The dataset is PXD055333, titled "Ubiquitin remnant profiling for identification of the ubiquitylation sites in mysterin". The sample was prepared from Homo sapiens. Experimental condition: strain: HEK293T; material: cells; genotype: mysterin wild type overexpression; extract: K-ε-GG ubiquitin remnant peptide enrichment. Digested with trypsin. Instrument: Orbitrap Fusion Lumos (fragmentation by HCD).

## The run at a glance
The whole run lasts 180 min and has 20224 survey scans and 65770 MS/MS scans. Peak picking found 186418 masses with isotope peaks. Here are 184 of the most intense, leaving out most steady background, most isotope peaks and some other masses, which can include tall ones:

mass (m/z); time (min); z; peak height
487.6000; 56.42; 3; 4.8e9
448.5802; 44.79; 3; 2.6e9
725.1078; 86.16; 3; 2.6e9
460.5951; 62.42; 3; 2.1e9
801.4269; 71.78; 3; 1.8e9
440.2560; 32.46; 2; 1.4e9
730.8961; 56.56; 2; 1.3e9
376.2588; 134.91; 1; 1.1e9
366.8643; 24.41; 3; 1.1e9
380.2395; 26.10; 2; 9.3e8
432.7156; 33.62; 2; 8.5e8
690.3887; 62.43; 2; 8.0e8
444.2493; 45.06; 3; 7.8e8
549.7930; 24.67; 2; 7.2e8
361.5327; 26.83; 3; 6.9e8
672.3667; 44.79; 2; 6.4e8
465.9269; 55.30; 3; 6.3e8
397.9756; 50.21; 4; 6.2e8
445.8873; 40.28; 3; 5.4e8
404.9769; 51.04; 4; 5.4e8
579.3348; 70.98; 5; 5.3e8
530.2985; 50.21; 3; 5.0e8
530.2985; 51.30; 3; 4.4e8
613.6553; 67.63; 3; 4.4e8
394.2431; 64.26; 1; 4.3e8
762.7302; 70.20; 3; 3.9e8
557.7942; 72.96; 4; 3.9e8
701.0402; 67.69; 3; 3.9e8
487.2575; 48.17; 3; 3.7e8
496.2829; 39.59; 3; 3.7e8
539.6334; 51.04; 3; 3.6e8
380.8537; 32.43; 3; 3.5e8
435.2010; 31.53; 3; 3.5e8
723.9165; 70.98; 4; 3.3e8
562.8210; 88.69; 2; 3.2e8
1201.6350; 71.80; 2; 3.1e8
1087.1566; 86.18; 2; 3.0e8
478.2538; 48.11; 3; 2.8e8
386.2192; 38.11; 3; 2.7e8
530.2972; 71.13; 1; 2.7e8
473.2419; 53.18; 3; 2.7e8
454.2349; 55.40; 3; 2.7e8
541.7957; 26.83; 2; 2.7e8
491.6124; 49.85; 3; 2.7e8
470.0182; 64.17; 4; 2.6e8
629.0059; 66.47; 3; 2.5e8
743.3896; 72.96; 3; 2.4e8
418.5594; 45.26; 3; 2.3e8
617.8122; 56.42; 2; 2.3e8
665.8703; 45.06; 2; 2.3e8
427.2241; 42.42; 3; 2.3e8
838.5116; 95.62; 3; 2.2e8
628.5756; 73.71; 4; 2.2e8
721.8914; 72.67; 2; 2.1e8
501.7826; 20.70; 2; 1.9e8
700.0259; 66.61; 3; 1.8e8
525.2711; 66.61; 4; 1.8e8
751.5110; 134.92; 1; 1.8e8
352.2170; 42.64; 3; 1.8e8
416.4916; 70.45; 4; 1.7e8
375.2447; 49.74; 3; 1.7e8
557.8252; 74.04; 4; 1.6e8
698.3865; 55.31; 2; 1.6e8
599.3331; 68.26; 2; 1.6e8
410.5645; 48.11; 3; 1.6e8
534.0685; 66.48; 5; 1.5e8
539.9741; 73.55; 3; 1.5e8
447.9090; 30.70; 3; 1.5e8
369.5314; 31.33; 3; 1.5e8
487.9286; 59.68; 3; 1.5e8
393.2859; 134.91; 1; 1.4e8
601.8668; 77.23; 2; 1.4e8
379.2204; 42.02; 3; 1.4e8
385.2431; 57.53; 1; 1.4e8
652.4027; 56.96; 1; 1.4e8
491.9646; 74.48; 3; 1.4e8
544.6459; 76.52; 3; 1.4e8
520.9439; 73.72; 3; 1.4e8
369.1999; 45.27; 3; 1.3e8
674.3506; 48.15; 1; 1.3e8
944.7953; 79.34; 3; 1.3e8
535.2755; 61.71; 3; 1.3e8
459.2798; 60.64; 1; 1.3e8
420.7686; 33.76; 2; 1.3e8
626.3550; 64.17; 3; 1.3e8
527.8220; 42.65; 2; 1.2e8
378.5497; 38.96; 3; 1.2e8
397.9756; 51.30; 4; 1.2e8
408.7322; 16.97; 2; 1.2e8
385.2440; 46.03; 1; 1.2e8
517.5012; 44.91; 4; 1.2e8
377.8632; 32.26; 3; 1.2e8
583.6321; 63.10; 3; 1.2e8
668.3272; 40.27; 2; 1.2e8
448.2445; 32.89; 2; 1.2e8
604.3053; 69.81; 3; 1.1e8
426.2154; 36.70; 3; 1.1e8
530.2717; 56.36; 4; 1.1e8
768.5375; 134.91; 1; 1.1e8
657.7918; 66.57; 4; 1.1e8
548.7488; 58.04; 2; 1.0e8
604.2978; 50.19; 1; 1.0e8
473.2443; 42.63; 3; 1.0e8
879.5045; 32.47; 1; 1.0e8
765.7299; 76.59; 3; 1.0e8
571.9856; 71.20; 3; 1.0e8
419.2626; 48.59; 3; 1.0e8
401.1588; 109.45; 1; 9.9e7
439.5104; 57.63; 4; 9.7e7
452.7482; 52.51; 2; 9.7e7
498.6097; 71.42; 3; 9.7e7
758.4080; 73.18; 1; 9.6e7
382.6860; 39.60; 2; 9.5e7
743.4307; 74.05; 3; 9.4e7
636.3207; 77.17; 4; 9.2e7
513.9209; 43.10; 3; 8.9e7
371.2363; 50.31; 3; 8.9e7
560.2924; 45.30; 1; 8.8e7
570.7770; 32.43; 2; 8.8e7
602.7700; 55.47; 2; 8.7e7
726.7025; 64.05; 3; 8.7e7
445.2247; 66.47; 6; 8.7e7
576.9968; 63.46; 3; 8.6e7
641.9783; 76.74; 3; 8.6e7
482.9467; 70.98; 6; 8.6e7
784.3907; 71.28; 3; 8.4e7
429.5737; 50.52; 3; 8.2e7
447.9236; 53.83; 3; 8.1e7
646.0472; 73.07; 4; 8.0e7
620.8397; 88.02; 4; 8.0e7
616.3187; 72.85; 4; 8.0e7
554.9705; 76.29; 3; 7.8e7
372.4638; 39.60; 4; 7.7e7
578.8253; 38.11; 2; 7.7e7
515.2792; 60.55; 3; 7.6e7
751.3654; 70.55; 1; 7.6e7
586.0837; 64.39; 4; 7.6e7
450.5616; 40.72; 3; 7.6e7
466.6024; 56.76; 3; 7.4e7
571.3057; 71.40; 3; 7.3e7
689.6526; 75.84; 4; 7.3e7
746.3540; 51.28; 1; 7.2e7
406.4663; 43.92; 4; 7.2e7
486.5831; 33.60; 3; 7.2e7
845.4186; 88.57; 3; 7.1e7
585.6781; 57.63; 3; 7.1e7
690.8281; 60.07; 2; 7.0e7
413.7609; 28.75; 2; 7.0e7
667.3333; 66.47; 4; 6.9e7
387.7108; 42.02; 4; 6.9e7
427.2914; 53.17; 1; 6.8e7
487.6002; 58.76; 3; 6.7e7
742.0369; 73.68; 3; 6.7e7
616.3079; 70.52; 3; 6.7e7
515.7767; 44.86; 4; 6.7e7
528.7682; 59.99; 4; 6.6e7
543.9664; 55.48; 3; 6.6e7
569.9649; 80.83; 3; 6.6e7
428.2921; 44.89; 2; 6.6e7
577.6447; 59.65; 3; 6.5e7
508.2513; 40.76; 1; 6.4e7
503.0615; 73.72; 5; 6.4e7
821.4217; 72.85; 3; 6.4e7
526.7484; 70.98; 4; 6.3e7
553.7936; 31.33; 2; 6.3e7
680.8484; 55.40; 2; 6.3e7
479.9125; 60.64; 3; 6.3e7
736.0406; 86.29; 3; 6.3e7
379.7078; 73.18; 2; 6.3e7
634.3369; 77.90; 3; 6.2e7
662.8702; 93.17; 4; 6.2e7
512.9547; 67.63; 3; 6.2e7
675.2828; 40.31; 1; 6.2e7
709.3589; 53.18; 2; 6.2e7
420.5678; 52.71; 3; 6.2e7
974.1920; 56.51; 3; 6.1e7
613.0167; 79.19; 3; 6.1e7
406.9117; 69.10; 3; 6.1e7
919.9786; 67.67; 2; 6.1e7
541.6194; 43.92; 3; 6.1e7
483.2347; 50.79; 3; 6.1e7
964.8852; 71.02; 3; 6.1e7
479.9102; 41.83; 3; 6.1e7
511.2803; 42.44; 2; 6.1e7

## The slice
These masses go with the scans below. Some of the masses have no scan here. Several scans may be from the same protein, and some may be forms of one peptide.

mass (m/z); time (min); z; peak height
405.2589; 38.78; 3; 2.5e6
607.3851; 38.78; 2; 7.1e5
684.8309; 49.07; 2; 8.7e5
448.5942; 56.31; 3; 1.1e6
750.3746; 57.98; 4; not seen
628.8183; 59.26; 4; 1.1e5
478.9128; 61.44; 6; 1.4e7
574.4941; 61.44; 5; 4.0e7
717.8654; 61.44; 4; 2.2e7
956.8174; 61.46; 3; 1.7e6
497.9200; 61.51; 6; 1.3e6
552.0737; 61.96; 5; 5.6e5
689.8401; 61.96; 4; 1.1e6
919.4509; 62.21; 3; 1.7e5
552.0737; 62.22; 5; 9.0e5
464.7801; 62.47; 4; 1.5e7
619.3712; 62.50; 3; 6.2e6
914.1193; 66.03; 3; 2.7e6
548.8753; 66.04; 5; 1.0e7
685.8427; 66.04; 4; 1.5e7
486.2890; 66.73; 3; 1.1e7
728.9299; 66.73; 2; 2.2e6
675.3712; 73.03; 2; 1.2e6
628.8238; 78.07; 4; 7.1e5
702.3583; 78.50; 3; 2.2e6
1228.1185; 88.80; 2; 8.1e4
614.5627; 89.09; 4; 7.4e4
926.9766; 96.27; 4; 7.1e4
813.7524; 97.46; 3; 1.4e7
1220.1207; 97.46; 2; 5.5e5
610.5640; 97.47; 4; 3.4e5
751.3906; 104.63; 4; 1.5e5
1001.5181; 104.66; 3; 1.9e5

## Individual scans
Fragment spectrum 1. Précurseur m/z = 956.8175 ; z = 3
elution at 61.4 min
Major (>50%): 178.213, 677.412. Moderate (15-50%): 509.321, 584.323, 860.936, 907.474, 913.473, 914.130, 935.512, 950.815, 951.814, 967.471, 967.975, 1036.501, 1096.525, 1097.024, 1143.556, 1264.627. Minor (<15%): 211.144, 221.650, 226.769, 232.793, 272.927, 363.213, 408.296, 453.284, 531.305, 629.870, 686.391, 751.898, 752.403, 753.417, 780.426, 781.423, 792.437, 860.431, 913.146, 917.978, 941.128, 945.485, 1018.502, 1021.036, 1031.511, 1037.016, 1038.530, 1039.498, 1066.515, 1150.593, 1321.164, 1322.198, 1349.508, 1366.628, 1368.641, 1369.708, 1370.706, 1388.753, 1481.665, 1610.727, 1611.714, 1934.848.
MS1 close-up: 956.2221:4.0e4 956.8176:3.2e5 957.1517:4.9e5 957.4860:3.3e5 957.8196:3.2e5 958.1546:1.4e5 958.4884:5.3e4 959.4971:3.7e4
Marked peaks:
509.321: y4
677.412: y6 +PA
792.437: y7 +D
907.474: y8 +D
1036.501: y9 +E
1366.628: y12 +GC[Carbamidomethyl]I
1481.665: y13 +D
1610.727: y14 +E
967.471: y17 2+ +PLL
584.323: b4
935.512: b7 +TLH
629.870: b10 2+ +PLL
751.898: b12 2+ +ED
780.426: b13 2+ +G
860.431: b14 2+ +C[Carbamidomethyl]
1096.525: b18 2+
1018.502: y9-H2O
781.423: b6-NH3
950.815: precursor-H2O 3+
211.144: int. PL
363.213: int. PHK
453.284: int. PLK[GG]
531.305: int. PAPHK
752.403: b12 2+ isotope
967.975: y17 2+ isotope
1097.024: b18 2+ isotope
Leading candidate: MPLK[GG]TLHPLLEDGC[Carbamidomethyl]IEDDPAPHKK, 99%
Protein: E3 ubiquitin-protein ligase RNF213 (RNF213, Q63HN8)

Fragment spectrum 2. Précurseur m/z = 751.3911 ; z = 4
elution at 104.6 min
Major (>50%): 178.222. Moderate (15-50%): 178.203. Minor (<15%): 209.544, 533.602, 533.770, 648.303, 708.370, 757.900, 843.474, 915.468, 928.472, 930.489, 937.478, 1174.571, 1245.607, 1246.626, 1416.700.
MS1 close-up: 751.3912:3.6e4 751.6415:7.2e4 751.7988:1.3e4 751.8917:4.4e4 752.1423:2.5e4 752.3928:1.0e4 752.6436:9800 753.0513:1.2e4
Marked peaks:
843.474: y6
1174.571: y9 +EDS
1245.607: y10 +A
708.370: y12 2+ +GL
757.900: y13 2+ +V
648.303: b5
915.468: b8-H2O
Leading candidate: DLQQYVSVVVLDEVGLAEDSPK[GG]M[Oxidation]PLK, 55%
Protein: E3 ubiquitin-protein ligase RNF213 (RNF213, Q63HN8), if the peptide is right

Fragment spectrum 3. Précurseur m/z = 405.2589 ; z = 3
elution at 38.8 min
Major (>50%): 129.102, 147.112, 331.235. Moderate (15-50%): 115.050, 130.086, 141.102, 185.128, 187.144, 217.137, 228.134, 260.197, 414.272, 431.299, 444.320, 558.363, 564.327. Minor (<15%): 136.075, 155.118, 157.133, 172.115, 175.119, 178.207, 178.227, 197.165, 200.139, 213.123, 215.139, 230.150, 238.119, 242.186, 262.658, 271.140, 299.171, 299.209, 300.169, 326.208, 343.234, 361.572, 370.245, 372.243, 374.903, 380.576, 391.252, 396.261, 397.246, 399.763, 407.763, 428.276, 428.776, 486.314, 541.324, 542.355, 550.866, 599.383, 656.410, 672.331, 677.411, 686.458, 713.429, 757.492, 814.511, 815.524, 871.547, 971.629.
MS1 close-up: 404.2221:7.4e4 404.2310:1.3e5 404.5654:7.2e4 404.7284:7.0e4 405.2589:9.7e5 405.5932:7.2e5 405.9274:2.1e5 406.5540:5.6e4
Marked peaks:
147.112: y1 +K
260.197: y2 +L
331.235: y3 +A
444.320: y4 +L
558.363: y5 +N
230.150: b2 +KT
343.234: b3 +I
414.272: b4 +A
656.410: b5 +K[GG]
129.102: y1-H2O
130.086: y1-NH3
242.186: y2-H2O
213.123: b2-NH3
326.208: b3-NH3
396.261: b4-H2O
397.246: b4-NH3
299.171: int. NLA
Leading candidate: KTIAK[GG]NLALK, 99%
Protein: E3 ubiquitin-protein ligase RNF213 (RNF213, Q63HN8)

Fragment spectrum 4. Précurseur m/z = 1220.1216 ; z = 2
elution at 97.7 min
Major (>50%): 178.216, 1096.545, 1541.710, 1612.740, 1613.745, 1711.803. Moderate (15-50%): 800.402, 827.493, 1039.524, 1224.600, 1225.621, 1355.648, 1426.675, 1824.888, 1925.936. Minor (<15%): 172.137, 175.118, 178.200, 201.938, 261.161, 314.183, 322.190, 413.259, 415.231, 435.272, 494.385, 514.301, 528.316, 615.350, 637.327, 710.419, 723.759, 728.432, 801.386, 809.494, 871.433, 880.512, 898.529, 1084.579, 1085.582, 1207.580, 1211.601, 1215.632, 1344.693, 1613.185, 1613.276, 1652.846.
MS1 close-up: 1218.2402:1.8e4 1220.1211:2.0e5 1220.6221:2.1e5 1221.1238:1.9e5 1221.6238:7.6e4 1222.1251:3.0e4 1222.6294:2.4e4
Marked peaks:
175.118: y1 +R
322.190: y2 +F
435.272: y3 +L
637.327: y5 +SD
800.402: y6 +Y
871.433: y7 +A
1039.524: y9 +PA
1096.545: y10 +G
1224.600: y11 +Q
1355.648: y12 +M
1426.675: y13 +A
1541.710: y14 +D
1612.740: y15 +A
1711.803: y16 +V
1824.888: y17 +I
1925.936: y18 +T
514.301: b4
615.350: b5 +T
728.432: b6 +I
827.493: b7 +V
898.529: b8 +A
1084.579: b10 +DA
1215.632: b11 +M
1207.580: y11-NH3
710.419: b6-H2O
809.494: b7-H2O
880.512: b8-H2O
1211.601: precursor-NH3 2+
261.161: int. LF
314.183: int. AK[GG]
415.231: int. AK[GG]T
528.316: int. LAK[GG]T
1085.582: b10 isotope
1613.745: y15 isotope
Leading candidate: SLAK[GG]TIVADAMQGPAAYSDLFR, 99%
Protein: E3 ubiquitin-protein ligase RNF213 (RNF213, Q63HN8)

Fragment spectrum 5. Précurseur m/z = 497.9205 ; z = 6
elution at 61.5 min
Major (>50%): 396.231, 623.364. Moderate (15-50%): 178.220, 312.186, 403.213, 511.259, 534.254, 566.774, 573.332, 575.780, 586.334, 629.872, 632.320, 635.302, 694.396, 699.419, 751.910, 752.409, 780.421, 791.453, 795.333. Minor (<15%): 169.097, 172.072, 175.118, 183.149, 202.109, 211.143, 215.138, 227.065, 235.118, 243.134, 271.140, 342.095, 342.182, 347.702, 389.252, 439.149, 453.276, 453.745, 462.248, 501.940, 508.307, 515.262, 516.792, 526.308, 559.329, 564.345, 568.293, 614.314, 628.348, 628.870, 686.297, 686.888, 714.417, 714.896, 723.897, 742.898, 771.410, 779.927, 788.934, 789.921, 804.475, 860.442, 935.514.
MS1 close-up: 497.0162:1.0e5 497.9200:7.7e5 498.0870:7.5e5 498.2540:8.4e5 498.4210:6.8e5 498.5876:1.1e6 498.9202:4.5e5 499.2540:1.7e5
Marked peaks:
389.252: y2 +KK[GG]
526.308: y3 +H
623.364: y4 +P
312.186: y4 2+
694.396: y5 +A
347.702: y5 2+
791.453: y6 +P
396.231: y6 2+
453.745: y7 2+ +D
511.259: y8 2+ +D
575.780: y9 2+ +E
632.320: y10 2+ +I
342.182: b3 +MPL
935.514: b7
516.792: b8 2+ +P
573.332: b9 2+ +L
629.872: b10 2+ +L
751.910: b12 2+ +ED
780.421: b13 2+ +G
860.442: b14 2+ +C[Carbamidomethyl]
566.774: y9-H2O 2+
742.898: b12-H2O 2+
771.410: b13-H2O 2+
169.097: int. PA
183.149: int. PL-CO
211.143: int. PL
215.138: int. TL
235.118: int. HP
243.134: int. LE
403.213: int. PAPH
453.276: int. PLLE
804.475: int. PLK[GG]TLH
752.409: b12 2+ isotope
Leading candidate: MPLK[GG]TLHPLLEDGC[Carbamidomethyl]IEDDPAPHKK[GG], 45%; alternatively MPLK[GG]TLHPLLEDGC[Carbamidomethyl]IEDDPAPHK[GG]K, 10%
Protein: E3 ubiquitin-protein ligase RNF213 (RNF213, Q63HN8), if the peptide is right

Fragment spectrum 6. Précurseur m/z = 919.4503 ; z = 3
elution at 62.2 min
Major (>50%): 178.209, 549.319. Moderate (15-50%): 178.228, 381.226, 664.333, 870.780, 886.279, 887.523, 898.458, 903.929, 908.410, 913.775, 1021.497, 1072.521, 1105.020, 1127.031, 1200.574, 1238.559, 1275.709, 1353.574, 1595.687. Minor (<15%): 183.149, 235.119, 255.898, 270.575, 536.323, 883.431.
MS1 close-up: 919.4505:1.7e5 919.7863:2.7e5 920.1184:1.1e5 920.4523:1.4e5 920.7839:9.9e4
Marked peaks:
381.226: y3 +PHK
549.319: y5 +PA
664.333: y6 +D
908.410: y8 +ED
1021.497: y9 +I
1238.559: y11 +GC[Carbamidomethyl]
1353.574: y12 +D
1595.687: y14 +LE
536.323: b4-CH4SO
913.775: precursor-NH3 3+
235.119: int. HP
Leading candidate: M[Oxidation]PLK[GG]TLHPLLEDGC[Carbamidomethyl]IEDDPAPHK, 90%
Protein: E3 ubiquitin-protein ligase RNF213 (RNF213, Q63HN8)

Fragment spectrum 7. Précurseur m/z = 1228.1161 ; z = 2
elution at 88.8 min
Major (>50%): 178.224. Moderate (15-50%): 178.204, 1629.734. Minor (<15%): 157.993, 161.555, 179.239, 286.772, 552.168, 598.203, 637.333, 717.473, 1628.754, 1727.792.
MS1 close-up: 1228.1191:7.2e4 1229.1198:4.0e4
Compared with scan 4, the neutral mass is about 15.99 Da heavier. The peaks in common include that scan's y5. Shifted by that mass: that scan's y15 to 1628.754, y16 to 1727.792.
Marked peaks:
637.333: y5
1628.754: y15
1727.792: y16 +V
Leading candidate: SLAK[GG]TIVADAM[Oxidation]QGPAAYSDLFR, 60%
Protein: E3 ubiquitin-protein ligase RNF213 (RNF213, Q63HN8), if the peptide is right

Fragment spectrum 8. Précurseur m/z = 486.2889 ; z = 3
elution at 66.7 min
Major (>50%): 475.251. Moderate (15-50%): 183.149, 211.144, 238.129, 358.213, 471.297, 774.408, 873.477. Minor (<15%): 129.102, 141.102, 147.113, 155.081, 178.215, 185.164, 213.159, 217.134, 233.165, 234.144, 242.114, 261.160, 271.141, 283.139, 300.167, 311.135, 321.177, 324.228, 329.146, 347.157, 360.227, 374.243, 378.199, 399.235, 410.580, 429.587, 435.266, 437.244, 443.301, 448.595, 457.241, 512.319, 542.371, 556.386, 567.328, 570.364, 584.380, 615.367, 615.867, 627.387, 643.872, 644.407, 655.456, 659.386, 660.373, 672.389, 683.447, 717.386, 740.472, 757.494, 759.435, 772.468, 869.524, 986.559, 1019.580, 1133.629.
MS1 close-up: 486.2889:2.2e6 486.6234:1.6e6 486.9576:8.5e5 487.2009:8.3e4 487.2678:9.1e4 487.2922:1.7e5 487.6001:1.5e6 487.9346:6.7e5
Marked peaks:
147.113: y1 +K
234.144: y2 +S
321.177: y3 +S
378.199: y4 +G
475.251: y5 +P
238.129: y5 2+
717.386: y6 +K[GG]
774.408: y7 +G
873.477: y8 +V
437.244: y8 2+
986.559: y9 +L
1133.629: y10 +F
672.389: y12 2+ +PL
448.595: y12 3+
211.144: b2 +IP
324.228: b3 +L
471.297: b4 +F
584.380: b5 +L
683.447: b6 +V
740.472: b7 +G
129.102: y1-H2O
457.241: y5-H2O
183.149: a2
443.301: a4
556.386: a5
655.456: a6
155.081: int. PG
185.164: int. LV-CO
213.159: int. LV
233.165: int. LF-CO
242.114: int. PGS
261.160: int. LF
300.167: int. GK[GG]
329.146: int. PGSS
358.213: int. PLF
360.227: int. FLV
374.243: int. LFL
399.235: int. VGK[GG]
512.319: int. LVGK[GG]
570.364: int. PLFLV
627.387: int. PLFLVG
Leading candidate: IPLFLVGK[GG]PGSSK, 99%
Protein: E3 ubiquitin-protein ligase RNF213 (RNF213, Q63HN8)

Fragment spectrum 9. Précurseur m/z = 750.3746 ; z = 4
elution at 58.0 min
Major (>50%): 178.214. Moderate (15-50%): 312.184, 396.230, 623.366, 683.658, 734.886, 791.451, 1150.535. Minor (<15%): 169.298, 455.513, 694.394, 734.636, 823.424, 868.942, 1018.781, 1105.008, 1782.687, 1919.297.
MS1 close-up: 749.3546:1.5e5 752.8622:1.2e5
Marked peaks:
623.366: y4
312.184: y4 2+
694.394: y5 +A
791.451: y6 +P
396.230: y6 2+
1150.535: y9 +EDD
Leading candidate: M[Oxidation]PLK[GG]TLHPLLEDGC[Carbamidomethyl]IEDDPAPHK[GG]K, 30%
Protein: E3 ubiquitin-protein ligase RNF213 (RNF213, Q63HN8), if the peptide is right

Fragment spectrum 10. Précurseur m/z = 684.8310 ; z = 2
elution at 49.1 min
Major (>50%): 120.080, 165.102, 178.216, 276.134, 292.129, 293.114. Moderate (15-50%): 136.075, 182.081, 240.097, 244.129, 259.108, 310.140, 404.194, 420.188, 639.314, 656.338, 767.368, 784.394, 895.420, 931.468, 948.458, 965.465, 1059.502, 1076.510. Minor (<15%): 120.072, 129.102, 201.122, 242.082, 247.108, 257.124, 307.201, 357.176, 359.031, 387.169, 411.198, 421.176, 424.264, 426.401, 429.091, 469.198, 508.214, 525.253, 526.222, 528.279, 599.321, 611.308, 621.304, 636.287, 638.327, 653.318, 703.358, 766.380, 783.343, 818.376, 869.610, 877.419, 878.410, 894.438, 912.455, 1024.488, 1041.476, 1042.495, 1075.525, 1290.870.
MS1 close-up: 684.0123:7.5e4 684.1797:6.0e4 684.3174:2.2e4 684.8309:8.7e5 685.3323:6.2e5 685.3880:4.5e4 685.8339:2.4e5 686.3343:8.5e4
Marked peaks:
182.081: y1 +Y
310.140: y2 +Q
965.465: y7
611.308: y9 2+ +QQ
276.134: b2 +FQ
404.194: b3 +Q
703.358: b5 +GK[GG]
818.376: b6 +D
931.468: b7 +L
1059.502: b8 +Q
292.129: y2-H2O
293.114: y2-NH3
420.188: y3-H2O
421.176: y3-NH3
948.458: y7-NH3
1075.525: y8-H2O
1076.510: y8-NH3
259.108: b2-NH3
387.169: b3-NH3
1042.495: b8-NH3
257.124: int. QQ
357.176: int. DLQ
528.279: int. GK[GG]DL
120.080: F immonium
136.075: Y immonium
Leading candidate: FQQGK[GG]DLQQY, 99%
Protein: E3 ubiquitin-protein ligase RNF213 (RNF213, Q63HN8)

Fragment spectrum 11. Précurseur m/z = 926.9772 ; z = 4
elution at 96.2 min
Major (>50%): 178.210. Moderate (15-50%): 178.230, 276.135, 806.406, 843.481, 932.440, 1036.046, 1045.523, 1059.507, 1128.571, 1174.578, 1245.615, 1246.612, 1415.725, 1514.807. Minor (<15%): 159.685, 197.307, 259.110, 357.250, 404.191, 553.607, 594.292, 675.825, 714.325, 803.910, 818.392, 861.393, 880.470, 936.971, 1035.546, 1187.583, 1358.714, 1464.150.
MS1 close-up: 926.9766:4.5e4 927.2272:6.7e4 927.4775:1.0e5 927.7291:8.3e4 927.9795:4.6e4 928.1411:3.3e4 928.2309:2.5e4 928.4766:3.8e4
Relative to scan 10, the neutral mass is about 2336.23 Da heavier. The peaks in common include scan 10's b2, b3, b6 and b8.
Marked peaks:
357.250: y3 +PLK
843.481: y6 +PK[GG]M[Oxidation]
1045.523: y8 +DS
1174.578: y9 +E
1245.615: y10 +A
1358.714: y11 +L
1415.725: y12 +G
1514.807: y13 +V
1035.546: y18 2+
1128.571: y20 2+ +SV
276.135: b2 +FQ
404.191: b3 +Q
818.392: b6 +GK[GG]D
1059.507: b8 +LQ
1187.583: b9 +Q
594.292: b9 2+
675.825: b10 2+ +Y
259.110: b2-NH3
1036.046: y18 2+ isotope
1246.612: y10 isotope
Leading candidate: FQQGK[GG]DLQQYVSVVVLDEVGLAEDSPK[GG]M[Oxidation]PLK, 80%
Protein: E3 ubiquitin-protein ligase RNF213 (RNF213, Q63HN8), if the peptide is right

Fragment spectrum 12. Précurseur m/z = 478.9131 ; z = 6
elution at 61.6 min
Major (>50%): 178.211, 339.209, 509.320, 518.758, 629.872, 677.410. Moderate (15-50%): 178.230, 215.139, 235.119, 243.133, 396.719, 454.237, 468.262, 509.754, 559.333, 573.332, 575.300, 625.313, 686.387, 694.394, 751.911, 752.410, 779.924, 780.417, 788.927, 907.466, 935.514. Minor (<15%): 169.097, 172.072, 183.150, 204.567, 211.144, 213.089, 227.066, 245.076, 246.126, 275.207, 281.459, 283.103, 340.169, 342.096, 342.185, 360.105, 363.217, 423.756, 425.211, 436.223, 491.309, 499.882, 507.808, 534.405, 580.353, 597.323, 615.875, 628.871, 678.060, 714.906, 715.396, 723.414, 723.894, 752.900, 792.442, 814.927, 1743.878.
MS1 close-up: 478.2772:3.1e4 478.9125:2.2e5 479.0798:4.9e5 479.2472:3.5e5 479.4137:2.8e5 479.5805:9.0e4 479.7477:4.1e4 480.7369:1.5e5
Same neutral mass as scan 1, in a different charge state and at about the same time. Shared peaks include scan 1's b7, b10 2+, b12 2+, b13 2+, y4, y6, y7 and y8.
Marked peaks:
275.207: y2 +KK
509.320: y4 +PH
580.353: y5 +A
677.410: y6 +P
339.209: y6 2+
792.442: y7 +D
396.719: y7 2+
907.466: y8 +D
454.237: y8 2+
518.758: y9 2+ +E
575.300: y10 2+ +I
342.185: b3 +MPL
935.514: b7
468.262: b7 2+
573.332: b9 2+ +PL
629.872: b10 2+ +L
694.394: b11 2+ +E
751.911: b12 2+ +D
780.417: b13 2+ +G
491.309: y4-H2O
509.754: y9-H2O 2+
169.097: int. PA
183.150: int. PL-CO
211.144: int. PL
213.089: int. DP
215.139: int. TL
227.066: int. ED-H2O
235.119: int. HP
243.133: int. LE
245.076: int. ED
342.096: int. EDD-H2O
360.105: int. EDD
363.217: int. PHK
752.410: b12 2+ isotope
Leading candidate: MPLK[GG]TLHPLLEDGC[Carbamidomethyl]IEDDPAPHKK, 98%
Protein: E3 ubiquitin-protein ligase RNF213 (RNF213, Q63HN8)

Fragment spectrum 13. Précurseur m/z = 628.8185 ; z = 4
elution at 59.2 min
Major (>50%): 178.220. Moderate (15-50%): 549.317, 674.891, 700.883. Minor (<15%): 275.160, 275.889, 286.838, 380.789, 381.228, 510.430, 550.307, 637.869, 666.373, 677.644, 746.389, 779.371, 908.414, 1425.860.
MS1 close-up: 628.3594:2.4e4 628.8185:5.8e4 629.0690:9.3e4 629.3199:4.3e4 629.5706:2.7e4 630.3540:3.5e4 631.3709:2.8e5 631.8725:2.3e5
Relative to scan 6, the neutral mass is about 244.08 Da lighter. Recurring here: scan 6's y3, y5 and y8.
Marked peaks:
381.228: y3 +PHK
549.317: y5 +PA
275.160: y5 2+
779.371: y7 +DD
908.414: y8 +E
666.373: b11 2+
746.389: b12 2+ +C[Carbamidomethyl]
Leading candidate: LK[GG]TLHPLLEDGC[Carbamidomethyl]IEDDPAPHK, 90%
Protein: E3 ubiquitin-protein ligase RNF213 (RNF213, Q63HN8)

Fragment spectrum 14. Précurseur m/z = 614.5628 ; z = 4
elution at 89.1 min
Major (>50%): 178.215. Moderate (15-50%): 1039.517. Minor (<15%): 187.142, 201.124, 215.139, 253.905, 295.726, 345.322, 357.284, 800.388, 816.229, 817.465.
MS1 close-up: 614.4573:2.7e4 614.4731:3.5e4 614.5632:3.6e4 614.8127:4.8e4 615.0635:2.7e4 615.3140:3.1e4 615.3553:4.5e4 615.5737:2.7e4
Marked peaks:
800.388: y6
1039.517: y9 +PAA
201.124: b2 +SL
Leading candidate: SLAK[GG]TIVADAM[Oxidation]QGPAAYSDLFR, 60%
Protein: E3 ubiquitin-protein ligase RNF213 (RNF213, Q63HN8), if the peptide is right

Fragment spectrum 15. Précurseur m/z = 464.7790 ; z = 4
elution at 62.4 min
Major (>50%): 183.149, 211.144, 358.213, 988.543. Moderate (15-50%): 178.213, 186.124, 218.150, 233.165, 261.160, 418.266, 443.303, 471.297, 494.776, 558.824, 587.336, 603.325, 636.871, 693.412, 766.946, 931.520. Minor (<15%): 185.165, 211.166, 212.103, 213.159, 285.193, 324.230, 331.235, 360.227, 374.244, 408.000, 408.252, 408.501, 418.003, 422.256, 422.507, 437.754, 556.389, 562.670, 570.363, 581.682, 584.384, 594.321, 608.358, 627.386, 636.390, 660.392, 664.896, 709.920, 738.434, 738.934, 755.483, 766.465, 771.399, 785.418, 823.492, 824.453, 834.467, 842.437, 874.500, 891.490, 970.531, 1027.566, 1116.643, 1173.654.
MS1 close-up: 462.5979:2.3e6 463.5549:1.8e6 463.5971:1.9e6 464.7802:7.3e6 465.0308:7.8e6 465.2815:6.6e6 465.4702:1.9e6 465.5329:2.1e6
Compared with scan 8, the neutral mass is about 399.24 Da heavier. Recurring here: that scan's b2, b3, b4 and b5. Shifted by that mass, divided by the ion's charge: scan 8's y6 to 1116.643 (y10 here), y7 to 1173.654 (y11 here), y8 2+ to 636.871 (y12 2+ here), y12 3+ to 581.682 (y16 3+ here).
Marked peaks:
218.150: y2 +AK
331.235: y3 +L
418.266: y4 +S
834.467: y7 +SSK[GG]
891.490: y8 +G
988.543: y9 +P
494.776: y9 2+
1116.643: y10 +K
558.824: y10 2+
1173.654: y11 +G
587.336: y11 2+
636.871: y12 2+ +V
693.412: y13 2+ +L
766.946: y14 2+ +F
823.492: y15 2+ +L
581.682: y16 3+ +P
211.144: b2 +IP
324.230: b3 +L
471.297: b4 +F
584.384: b5 +L
970.531: y9-H2O
183.149: a2
443.303: a4
556.389: a5
185.165: int. LV-CO
186.124: int. GK
213.159: int. LV
233.165: int. LF-CO
261.160: int. LF
285.193: int. VGK
358.213: int. PLF
360.227: int. FLV
374.244: int. LFL
570.363: int. PLFLV
627.386: int. PLFLVG
Leading candidate: IPLFLVGKPGSSK[GG]SLAK, 99%
Protein: E3 ubiquitin-protein ligase RNF213 (RNF213, Q63HN8)

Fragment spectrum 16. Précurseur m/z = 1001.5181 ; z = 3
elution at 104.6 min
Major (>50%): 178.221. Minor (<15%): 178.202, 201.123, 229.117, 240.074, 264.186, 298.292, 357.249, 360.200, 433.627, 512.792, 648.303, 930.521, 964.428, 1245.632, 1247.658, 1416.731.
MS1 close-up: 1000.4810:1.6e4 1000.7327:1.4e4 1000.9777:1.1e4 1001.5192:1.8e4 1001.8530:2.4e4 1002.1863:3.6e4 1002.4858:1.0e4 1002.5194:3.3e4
Marked peaks:
357.249: y3 +PLK
930.521: y7
1245.632: y10 +AED
229.117: b2 +DL
648.303: b5 +QQY
201.123: a2
Leading candidate: DLQQYVSVVVLDEVGLAEDSPK[GG]M[Oxidation]PLK, 60%
Protein: E3 ubiquitin-protein ligase RNF213 (RNF213, Q63HN8), if the peptide is right

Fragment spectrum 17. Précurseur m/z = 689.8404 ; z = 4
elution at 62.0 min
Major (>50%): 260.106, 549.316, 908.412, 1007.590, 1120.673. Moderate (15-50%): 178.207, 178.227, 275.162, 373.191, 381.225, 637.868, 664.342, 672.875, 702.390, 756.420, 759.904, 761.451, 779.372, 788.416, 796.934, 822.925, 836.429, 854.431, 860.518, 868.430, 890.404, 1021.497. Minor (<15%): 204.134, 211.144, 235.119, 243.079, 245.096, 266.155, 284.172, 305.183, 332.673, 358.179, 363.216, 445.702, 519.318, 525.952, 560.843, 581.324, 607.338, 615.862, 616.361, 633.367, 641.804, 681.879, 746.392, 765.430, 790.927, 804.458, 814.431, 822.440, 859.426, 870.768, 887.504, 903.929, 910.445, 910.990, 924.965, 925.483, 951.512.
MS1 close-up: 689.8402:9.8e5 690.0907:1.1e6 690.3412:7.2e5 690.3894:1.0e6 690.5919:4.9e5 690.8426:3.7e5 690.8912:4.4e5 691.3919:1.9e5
The same neutral mass as scan 6, at another charge and at about the same time. Recurring here: that scan's y3, y5, y6, y8 and y9.
Marked peaks:
284.172: y2 +HK
381.225: y3 +P
549.316: y5 +PA
275.162: y5 2+
664.342: y6 +D
332.673: y6 2+
779.372: y7 +D
908.412: y8 +E
1021.497: y9 +I
245.096: b2 +M[Oxidation]P
358.179: b3 +L
951.512: b7
581.324: b9 2+ +PL
637.868: b10 2+ +L
702.390: b11 2+ +E
759.904: b12 2+ +D
788.416: b13 2+ +G
868.430: b14 2+ +C[Carbamidomethyl]
924.965: b15 2+ +I
363.216: y3-H2O
890.404: y8-H2O
445.702: y8-H2O 2+
859.426: b14-H2O 2+
211.144: int. PL
235.119: int. HP
Leading candidate: M[Oxidation]PLK[GG]TLHPLLEDGC[Carbamidomethyl]IEDDPAPHK, 99%
Protein: E3 ubiquitin-protein ligase RNF213 (RNF213, Q63HN8)

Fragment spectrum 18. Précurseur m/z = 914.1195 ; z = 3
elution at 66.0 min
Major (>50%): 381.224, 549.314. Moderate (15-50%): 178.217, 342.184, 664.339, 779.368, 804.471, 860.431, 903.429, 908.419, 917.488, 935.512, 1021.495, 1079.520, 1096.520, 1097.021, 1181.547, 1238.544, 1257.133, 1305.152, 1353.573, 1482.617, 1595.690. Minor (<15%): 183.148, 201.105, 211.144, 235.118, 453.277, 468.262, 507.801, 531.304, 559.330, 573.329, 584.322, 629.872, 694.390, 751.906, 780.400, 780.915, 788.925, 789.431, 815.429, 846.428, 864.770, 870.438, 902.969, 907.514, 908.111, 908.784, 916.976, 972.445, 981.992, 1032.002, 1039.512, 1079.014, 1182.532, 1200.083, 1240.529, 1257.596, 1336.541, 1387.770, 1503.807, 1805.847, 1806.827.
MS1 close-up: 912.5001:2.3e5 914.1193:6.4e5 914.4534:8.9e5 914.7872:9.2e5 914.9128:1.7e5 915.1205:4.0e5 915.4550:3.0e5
Relative to scan 6, the neutral mass is about 15.99 Da lighter. The peaks in common include that scan's y3, y5, y6, y8, y9, y11, y12 and y14.
Marked peaks:
381.224: y3 +PHK
549.314: y5 +PA
664.339: y6 +D
779.368: y7 +D
908.419: y8 +E
1021.495: y9 +I
1238.544: y11 +GC[Carbamidomethyl]
1353.573: y12 +D
1482.617: y13 +E
1595.690: y14 +L
1805.847: y16 +PL
903.429: y16 2+
1079.014: y19 2+ +TLH
1200.083: y20 2+ +K[GG]
1305.152: y22 2+ +PL
870.438: y22 3+
342.184: b3 +MPL
584.322: b4 +K[GG]
935.512: b7 +TLH
468.262: b7 2+
573.329: b9 2+ +PL
629.872: b10 2+ +L
1387.770: b11 +E
694.390: b11 2+
751.906: b12 2+ +D
860.431: b14 2+ +GC[Carbamidomethyl]
916.976: b15 2+ +I
1096.520: b18 2+ +EDD
1336.541: y12-NH3
201.105: a2
907.514: a7
908.111: precursor-H2O 3+
183.148: int. PL-CO
211.144: int. PL
235.118: int. HP
804.471: int. PLK[GG]TLH
1079.520: y19 2+ isotope
1097.021: b18 2+ isotope
Leading candidate: MPLK[GG]TLHPLLEDGC[Carbamidomethyl]IEDDPAPHK, 99%
Protein: E3 ubiquitin-protein ligase RNF213 (RNF213, Q63HN8)

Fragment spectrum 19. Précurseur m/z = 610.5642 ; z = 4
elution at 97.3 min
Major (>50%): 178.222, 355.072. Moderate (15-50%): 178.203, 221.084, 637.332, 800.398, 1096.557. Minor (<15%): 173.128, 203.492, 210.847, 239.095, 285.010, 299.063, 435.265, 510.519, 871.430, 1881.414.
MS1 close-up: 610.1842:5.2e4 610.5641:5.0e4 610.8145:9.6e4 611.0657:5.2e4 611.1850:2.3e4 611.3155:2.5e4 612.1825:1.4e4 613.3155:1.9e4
The same neutral mass as scan 4, at another charge and at about the same time. Recurring here: scan 4's y3, y5, y6, y7 and y10.
Marked peaks:
435.265: y3 +LFR
637.332: y5 +SD
800.398: y6 +Y
871.430: y7 +A
1096.557: y10 +GPA
173.128: a2
Leading candidate: SLAK[GG]TIVADAMQGPAAYSDLFR, 60%
Protein: E3 ubiquitin-protein ligase RNF213 (RNF213, Q63HN8), if the peptide is right

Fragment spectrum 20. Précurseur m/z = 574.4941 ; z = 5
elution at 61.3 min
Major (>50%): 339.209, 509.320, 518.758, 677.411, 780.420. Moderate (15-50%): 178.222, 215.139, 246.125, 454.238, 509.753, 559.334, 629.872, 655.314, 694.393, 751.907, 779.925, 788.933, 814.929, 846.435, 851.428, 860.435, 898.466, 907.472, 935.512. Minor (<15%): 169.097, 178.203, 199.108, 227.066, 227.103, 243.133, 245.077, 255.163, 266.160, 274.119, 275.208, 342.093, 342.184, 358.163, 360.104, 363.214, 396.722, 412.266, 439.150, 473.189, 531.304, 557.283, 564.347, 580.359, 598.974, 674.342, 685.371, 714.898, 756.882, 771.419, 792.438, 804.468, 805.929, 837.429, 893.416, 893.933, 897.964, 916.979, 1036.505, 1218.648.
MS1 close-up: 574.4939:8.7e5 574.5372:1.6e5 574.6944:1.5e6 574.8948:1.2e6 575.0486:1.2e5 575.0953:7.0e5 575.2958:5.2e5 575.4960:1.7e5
The same neutral mass as scan 12, in a different charge state and at about the same time. Recurring here: that scan's y5, y6, y6 2+, y7, y7 2+, y8, y8 2+ and y9 2+.
Marked peaks:
275.208: y2 +KK
412.266: y3 +H
509.320: y4 +P
255.163: y4 2+
580.359: y5 +A
677.411: y6 +P
339.209: y6 2+
792.438: y7 +D
396.722: y7 2+
907.472: y8 +D
454.238: y8 2+
1036.505: y9 +E
518.758: y9 2+
655.314: y11 2+ +C[Carbamidomethyl]I
342.184: b3 +MPL
685.371: b5 +K[GG]T
935.512: b7 +LH
629.872: b10 2+ +PLL
694.393: b11 2+ +E
751.907: b12 2+ +D
780.420: b13 2+ +G
860.435: b14 2+ +C[Carbamidomethyl]
916.979: b15 2+ +I
509.753: y9-H2O 2+
771.419: b13-H2O 2+
851.428: b14-H2O 2+
169.097: int. PA
215.139: int. TL
227.066: int. ED-H2O
243.133: int. LE
245.077: int. ED
266.160: int. HK
342.093: int. EDD-H2O
358.163: int. LED
360.104: int. EDD
363.214: int. PHK
473.189: int. IEDD
531.304: int. PAPHK
804.468: int. PLK[GG]TLH
Leading candidate: MPLK[GG]TLHPLLEDGC[Carbamidomethyl]IEDDPAPHKK, 98%
Protein: E3 ubiquitin-protein ligase RNF213 (RNF213, Q63HN8)

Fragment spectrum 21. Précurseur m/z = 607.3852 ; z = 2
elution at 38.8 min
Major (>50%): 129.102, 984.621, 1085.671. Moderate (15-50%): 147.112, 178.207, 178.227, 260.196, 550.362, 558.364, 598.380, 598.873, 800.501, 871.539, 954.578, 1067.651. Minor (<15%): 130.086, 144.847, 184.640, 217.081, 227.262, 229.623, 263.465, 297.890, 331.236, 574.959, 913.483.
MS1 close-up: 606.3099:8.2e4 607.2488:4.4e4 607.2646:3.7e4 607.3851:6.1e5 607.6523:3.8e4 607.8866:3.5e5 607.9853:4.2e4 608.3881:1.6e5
The same neutral mass as scan 3, at another charge and at about the same time. The peaks in common include scan 3's y1, y2, y3 and y5.
Marked peaks:
147.112: y1 +K
260.196: y2 +L
331.236: y3 +A
558.364: y5 +NL
800.501: y6 +K[GG]
871.539: y7 +A
984.621: y8 +I
1085.671: y9 +T
954.578: b8
1067.651: b9 +L
129.102: y1-H2O
130.086: y1-NH3
598.380: precursor-H2O 2+
598.873: precursor-NH3 2+
Leading candidate: KTIAK[GG]NLALK, 99%
Protein: E3 ubiquitin-protein ligase RNF213 (RNF213, Q63HN8)

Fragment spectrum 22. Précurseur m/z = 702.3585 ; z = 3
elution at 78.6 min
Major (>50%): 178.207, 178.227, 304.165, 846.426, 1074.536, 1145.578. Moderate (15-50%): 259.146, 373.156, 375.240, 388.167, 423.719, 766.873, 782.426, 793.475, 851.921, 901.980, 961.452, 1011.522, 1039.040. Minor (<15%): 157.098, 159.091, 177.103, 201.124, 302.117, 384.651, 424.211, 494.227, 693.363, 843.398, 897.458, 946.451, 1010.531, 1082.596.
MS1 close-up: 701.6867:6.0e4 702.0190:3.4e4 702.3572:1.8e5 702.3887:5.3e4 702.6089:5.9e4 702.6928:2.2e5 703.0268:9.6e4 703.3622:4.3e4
Marked peaks:
846.426: y6
423.719: y6 2+
961.452: y7 +D
1074.536: y8 +L
1145.578: y9 +A
766.873: y12 2+ +SNW
851.921: y14 2+ +GI
157.098: b2 +VG
304.165: b3 +F
782.426: y6-CH4SO
897.458: y7-CH4SO
201.124: int. IS
159.091: W immonium
Leading candidate: VGFVGISNWALDPAK[GG]M[Oxidation]NR, 90%
Protein: E3 ubiquitin-protein ligase RNF213 (RNF213, Q63HN8)

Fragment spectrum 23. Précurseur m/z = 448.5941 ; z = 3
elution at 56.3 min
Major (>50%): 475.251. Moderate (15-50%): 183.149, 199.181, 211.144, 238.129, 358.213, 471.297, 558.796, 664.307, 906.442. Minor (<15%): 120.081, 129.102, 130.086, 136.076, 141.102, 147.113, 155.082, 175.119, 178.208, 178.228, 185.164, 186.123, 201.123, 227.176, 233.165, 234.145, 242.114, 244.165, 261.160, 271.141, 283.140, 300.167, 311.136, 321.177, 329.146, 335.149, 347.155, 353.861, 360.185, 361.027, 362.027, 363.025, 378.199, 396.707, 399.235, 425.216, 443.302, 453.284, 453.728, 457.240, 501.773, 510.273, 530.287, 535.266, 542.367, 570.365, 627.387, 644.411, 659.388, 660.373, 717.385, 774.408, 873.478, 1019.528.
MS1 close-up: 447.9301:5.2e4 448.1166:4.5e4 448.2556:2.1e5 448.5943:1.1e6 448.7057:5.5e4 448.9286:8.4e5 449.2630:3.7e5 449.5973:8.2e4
Against scan 8, the neutral mass is about 113.08 Da lighter. Recurring here: that scan's y2, y3, y4, y5, y5 2+, y6, y7 and y8. Shifted by that mass: that scan's b3 to 211.144 (b2 here), b4 to 358.213 (b3 here), b5 to 471.297 (b4 here), b6 to 570.365 (b5 here), b7 to 627.387 (b6 here).
Marked peaks:
147.113: y1 +K
234.145: y2 +S
321.177: y3 +S
378.199: y4 +G
475.251: y5 +P
238.129: y5 2+
717.385: y6 +K[GG]
774.408: y7 +G
873.478: y8 +V
211.144: b2 +PL
358.213: b3 +F
471.297: b4 +L
570.365: b5 +V
627.387: b6 +G
129.102: y1-H2O
130.086: y1-NH3
360.185: y4-H2O
457.240: y5-H2O
453.284: b4-H2O
183.149: a2
443.302: a4
542.367: a5
155.082: int. PG
233.165: int. LF-CO
242.114: int. PGS
261.160: int. LF
300.167: int. GK[GG]
329.146: int. PGSS
399.235: int. VGK[GG]
120.081: F immonium
Leading candidate: PLFLVGK[GG]PGSSK, 99%
Protein: E3 ubiquitin-protein ligase RNF213 (RNF213, Q63HN8)

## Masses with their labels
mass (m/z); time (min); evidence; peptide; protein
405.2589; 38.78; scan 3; KTIAK[GG]NLALK; RNF213
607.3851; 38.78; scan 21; KTIAK[GG]NLALK; RNF213
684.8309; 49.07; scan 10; FQQGK[GG]DLQQY; RNF213
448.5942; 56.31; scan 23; PLFLVGK[GG]PGSSK; RNF213
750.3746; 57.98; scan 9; M[Oxidation]PLK[GG]TLHPLLEDGC[Carbamidomethyl]IEDDPAPHK[GG]K (only a guess); RNF213, if the peptide is right
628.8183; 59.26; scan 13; LK[GG]TLHPLLEDGC[Carbamidomethyl]IEDDPAPHK; RNF213
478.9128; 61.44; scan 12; MPLK[GG]TLHPLLEDGC[Carbamidomethyl]IEDDPAPHKK; RNF213
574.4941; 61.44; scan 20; MPLK[GG]TLHPLLEDGC[Carbamidomethyl]IEDDPAPHKK; RNF213
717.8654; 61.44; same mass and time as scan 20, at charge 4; MPLK[GG]TLHPLLEDGC[Carbamidomethyl]IEDDPAPHKK; RNF213
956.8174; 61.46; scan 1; MPLK[GG]TLHPLLEDGC[Carbamidomethyl]IEDDPAPHKK; RNF213
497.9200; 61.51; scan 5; MPLK[GG]TLHPLLEDGC[Carbamidomethyl]IEDDPAPHKK[GG] (only a guess); RNF213, if the peptide is right
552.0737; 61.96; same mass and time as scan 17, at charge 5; M[Oxidation]PLK[GG]TLHPLLEDGC[Carbamidomethyl]IEDDPAPHK; RNF213
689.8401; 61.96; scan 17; M[Oxidation]PLK[GG]TLHPLLEDGC[Carbamidomethyl]IEDDPAPHK; RNF213
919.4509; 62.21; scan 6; M[Oxidation]PLK[GG]TLHPLLEDGC[Carbamidomethyl]IEDDPAPHK; RNF213
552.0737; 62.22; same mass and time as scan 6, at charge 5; M[Oxidation]PLK[GG]TLHPLLEDGC[Carbamidomethyl]IEDDPAPHK; RNF213
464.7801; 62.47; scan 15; IPLFLVGKPGSSK[GG]SLAK; RNF213
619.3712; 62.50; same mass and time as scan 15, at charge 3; IPLFLVGKPGSSK[GG]SLAK; RNF213
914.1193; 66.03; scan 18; MPLK[GG]TLHPLLEDGC[Carbamidomethyl]IEDDPAPHK; RNF213
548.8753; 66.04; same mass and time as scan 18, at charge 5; MPLK[GG]TLHPLLEDGC[Carbamidomethyl]IEDDPAPHK; RNF213
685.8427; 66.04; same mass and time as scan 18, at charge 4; MPLK[GG]TLHPLLEDGC[Carbamidomethyl]IEDDPAPHK; RNF213
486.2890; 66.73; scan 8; IPLFLVGK[GG]PGSSK; RNF213
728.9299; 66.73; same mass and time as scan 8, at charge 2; IPLFLVGK[GG]PGSSK; RNF213
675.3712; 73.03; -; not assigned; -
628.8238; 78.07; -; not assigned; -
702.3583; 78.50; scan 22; VGFVGISNWALDPAK[GG]M[Oxidation]NR; RNF213
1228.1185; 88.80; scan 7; SLAK[GG]TIVADAM[Oxidation]QGPAAYSDLFR (uncertain); RNF213, if the peptide is right
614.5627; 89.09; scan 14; SLAK[GG]TIVADAM[Oxidation]QGPAAYSDLFR (uncertain); RNF213, if the peptide is right
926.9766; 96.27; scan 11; FQQGK[GG]DLQQYVSVVVLDEVGLAEDSPK[GG]M[Oxidation]PLK (uncertain); RNF213, if the peptide is right
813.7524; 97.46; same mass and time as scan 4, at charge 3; SLAK[GG]TIVADAMQGPAAYSDLFR; RNF213
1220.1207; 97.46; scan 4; SLAK[GG]TIVADAMQGPAAYSDLFR; RNF213
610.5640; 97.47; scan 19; SLAK[GG]TIVADAMQGPAAYSDLFR (uncertain); RNF213, if the peptide is right
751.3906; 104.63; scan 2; DLQQYVSVVVLDEVGLAEDSPK[GG]M[Oxidation]PLK (uncertain); RNF213, if the peptide is right
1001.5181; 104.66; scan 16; DLQQYVSVVVLDEVGLAEDSPK[GG]M[Oxidation]PLK (uncertain); RNF213, if the peptide is right

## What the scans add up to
- Scans 1, 3, 4, 6, 8, 10, 12, 13, 15, 17, 18, 20, 21, 22 and 23: 10 peptides of E3 ubiquitin-protein ligase RNF213 (RNF213, Q63HN8). These scans cover residues 2740-2749, 2763-2797, 2828-2837 and 2855-2896 of its 5207 residues. Scans 2, 5, 7, 9, 11, 14, 16 and 19 may belong here too.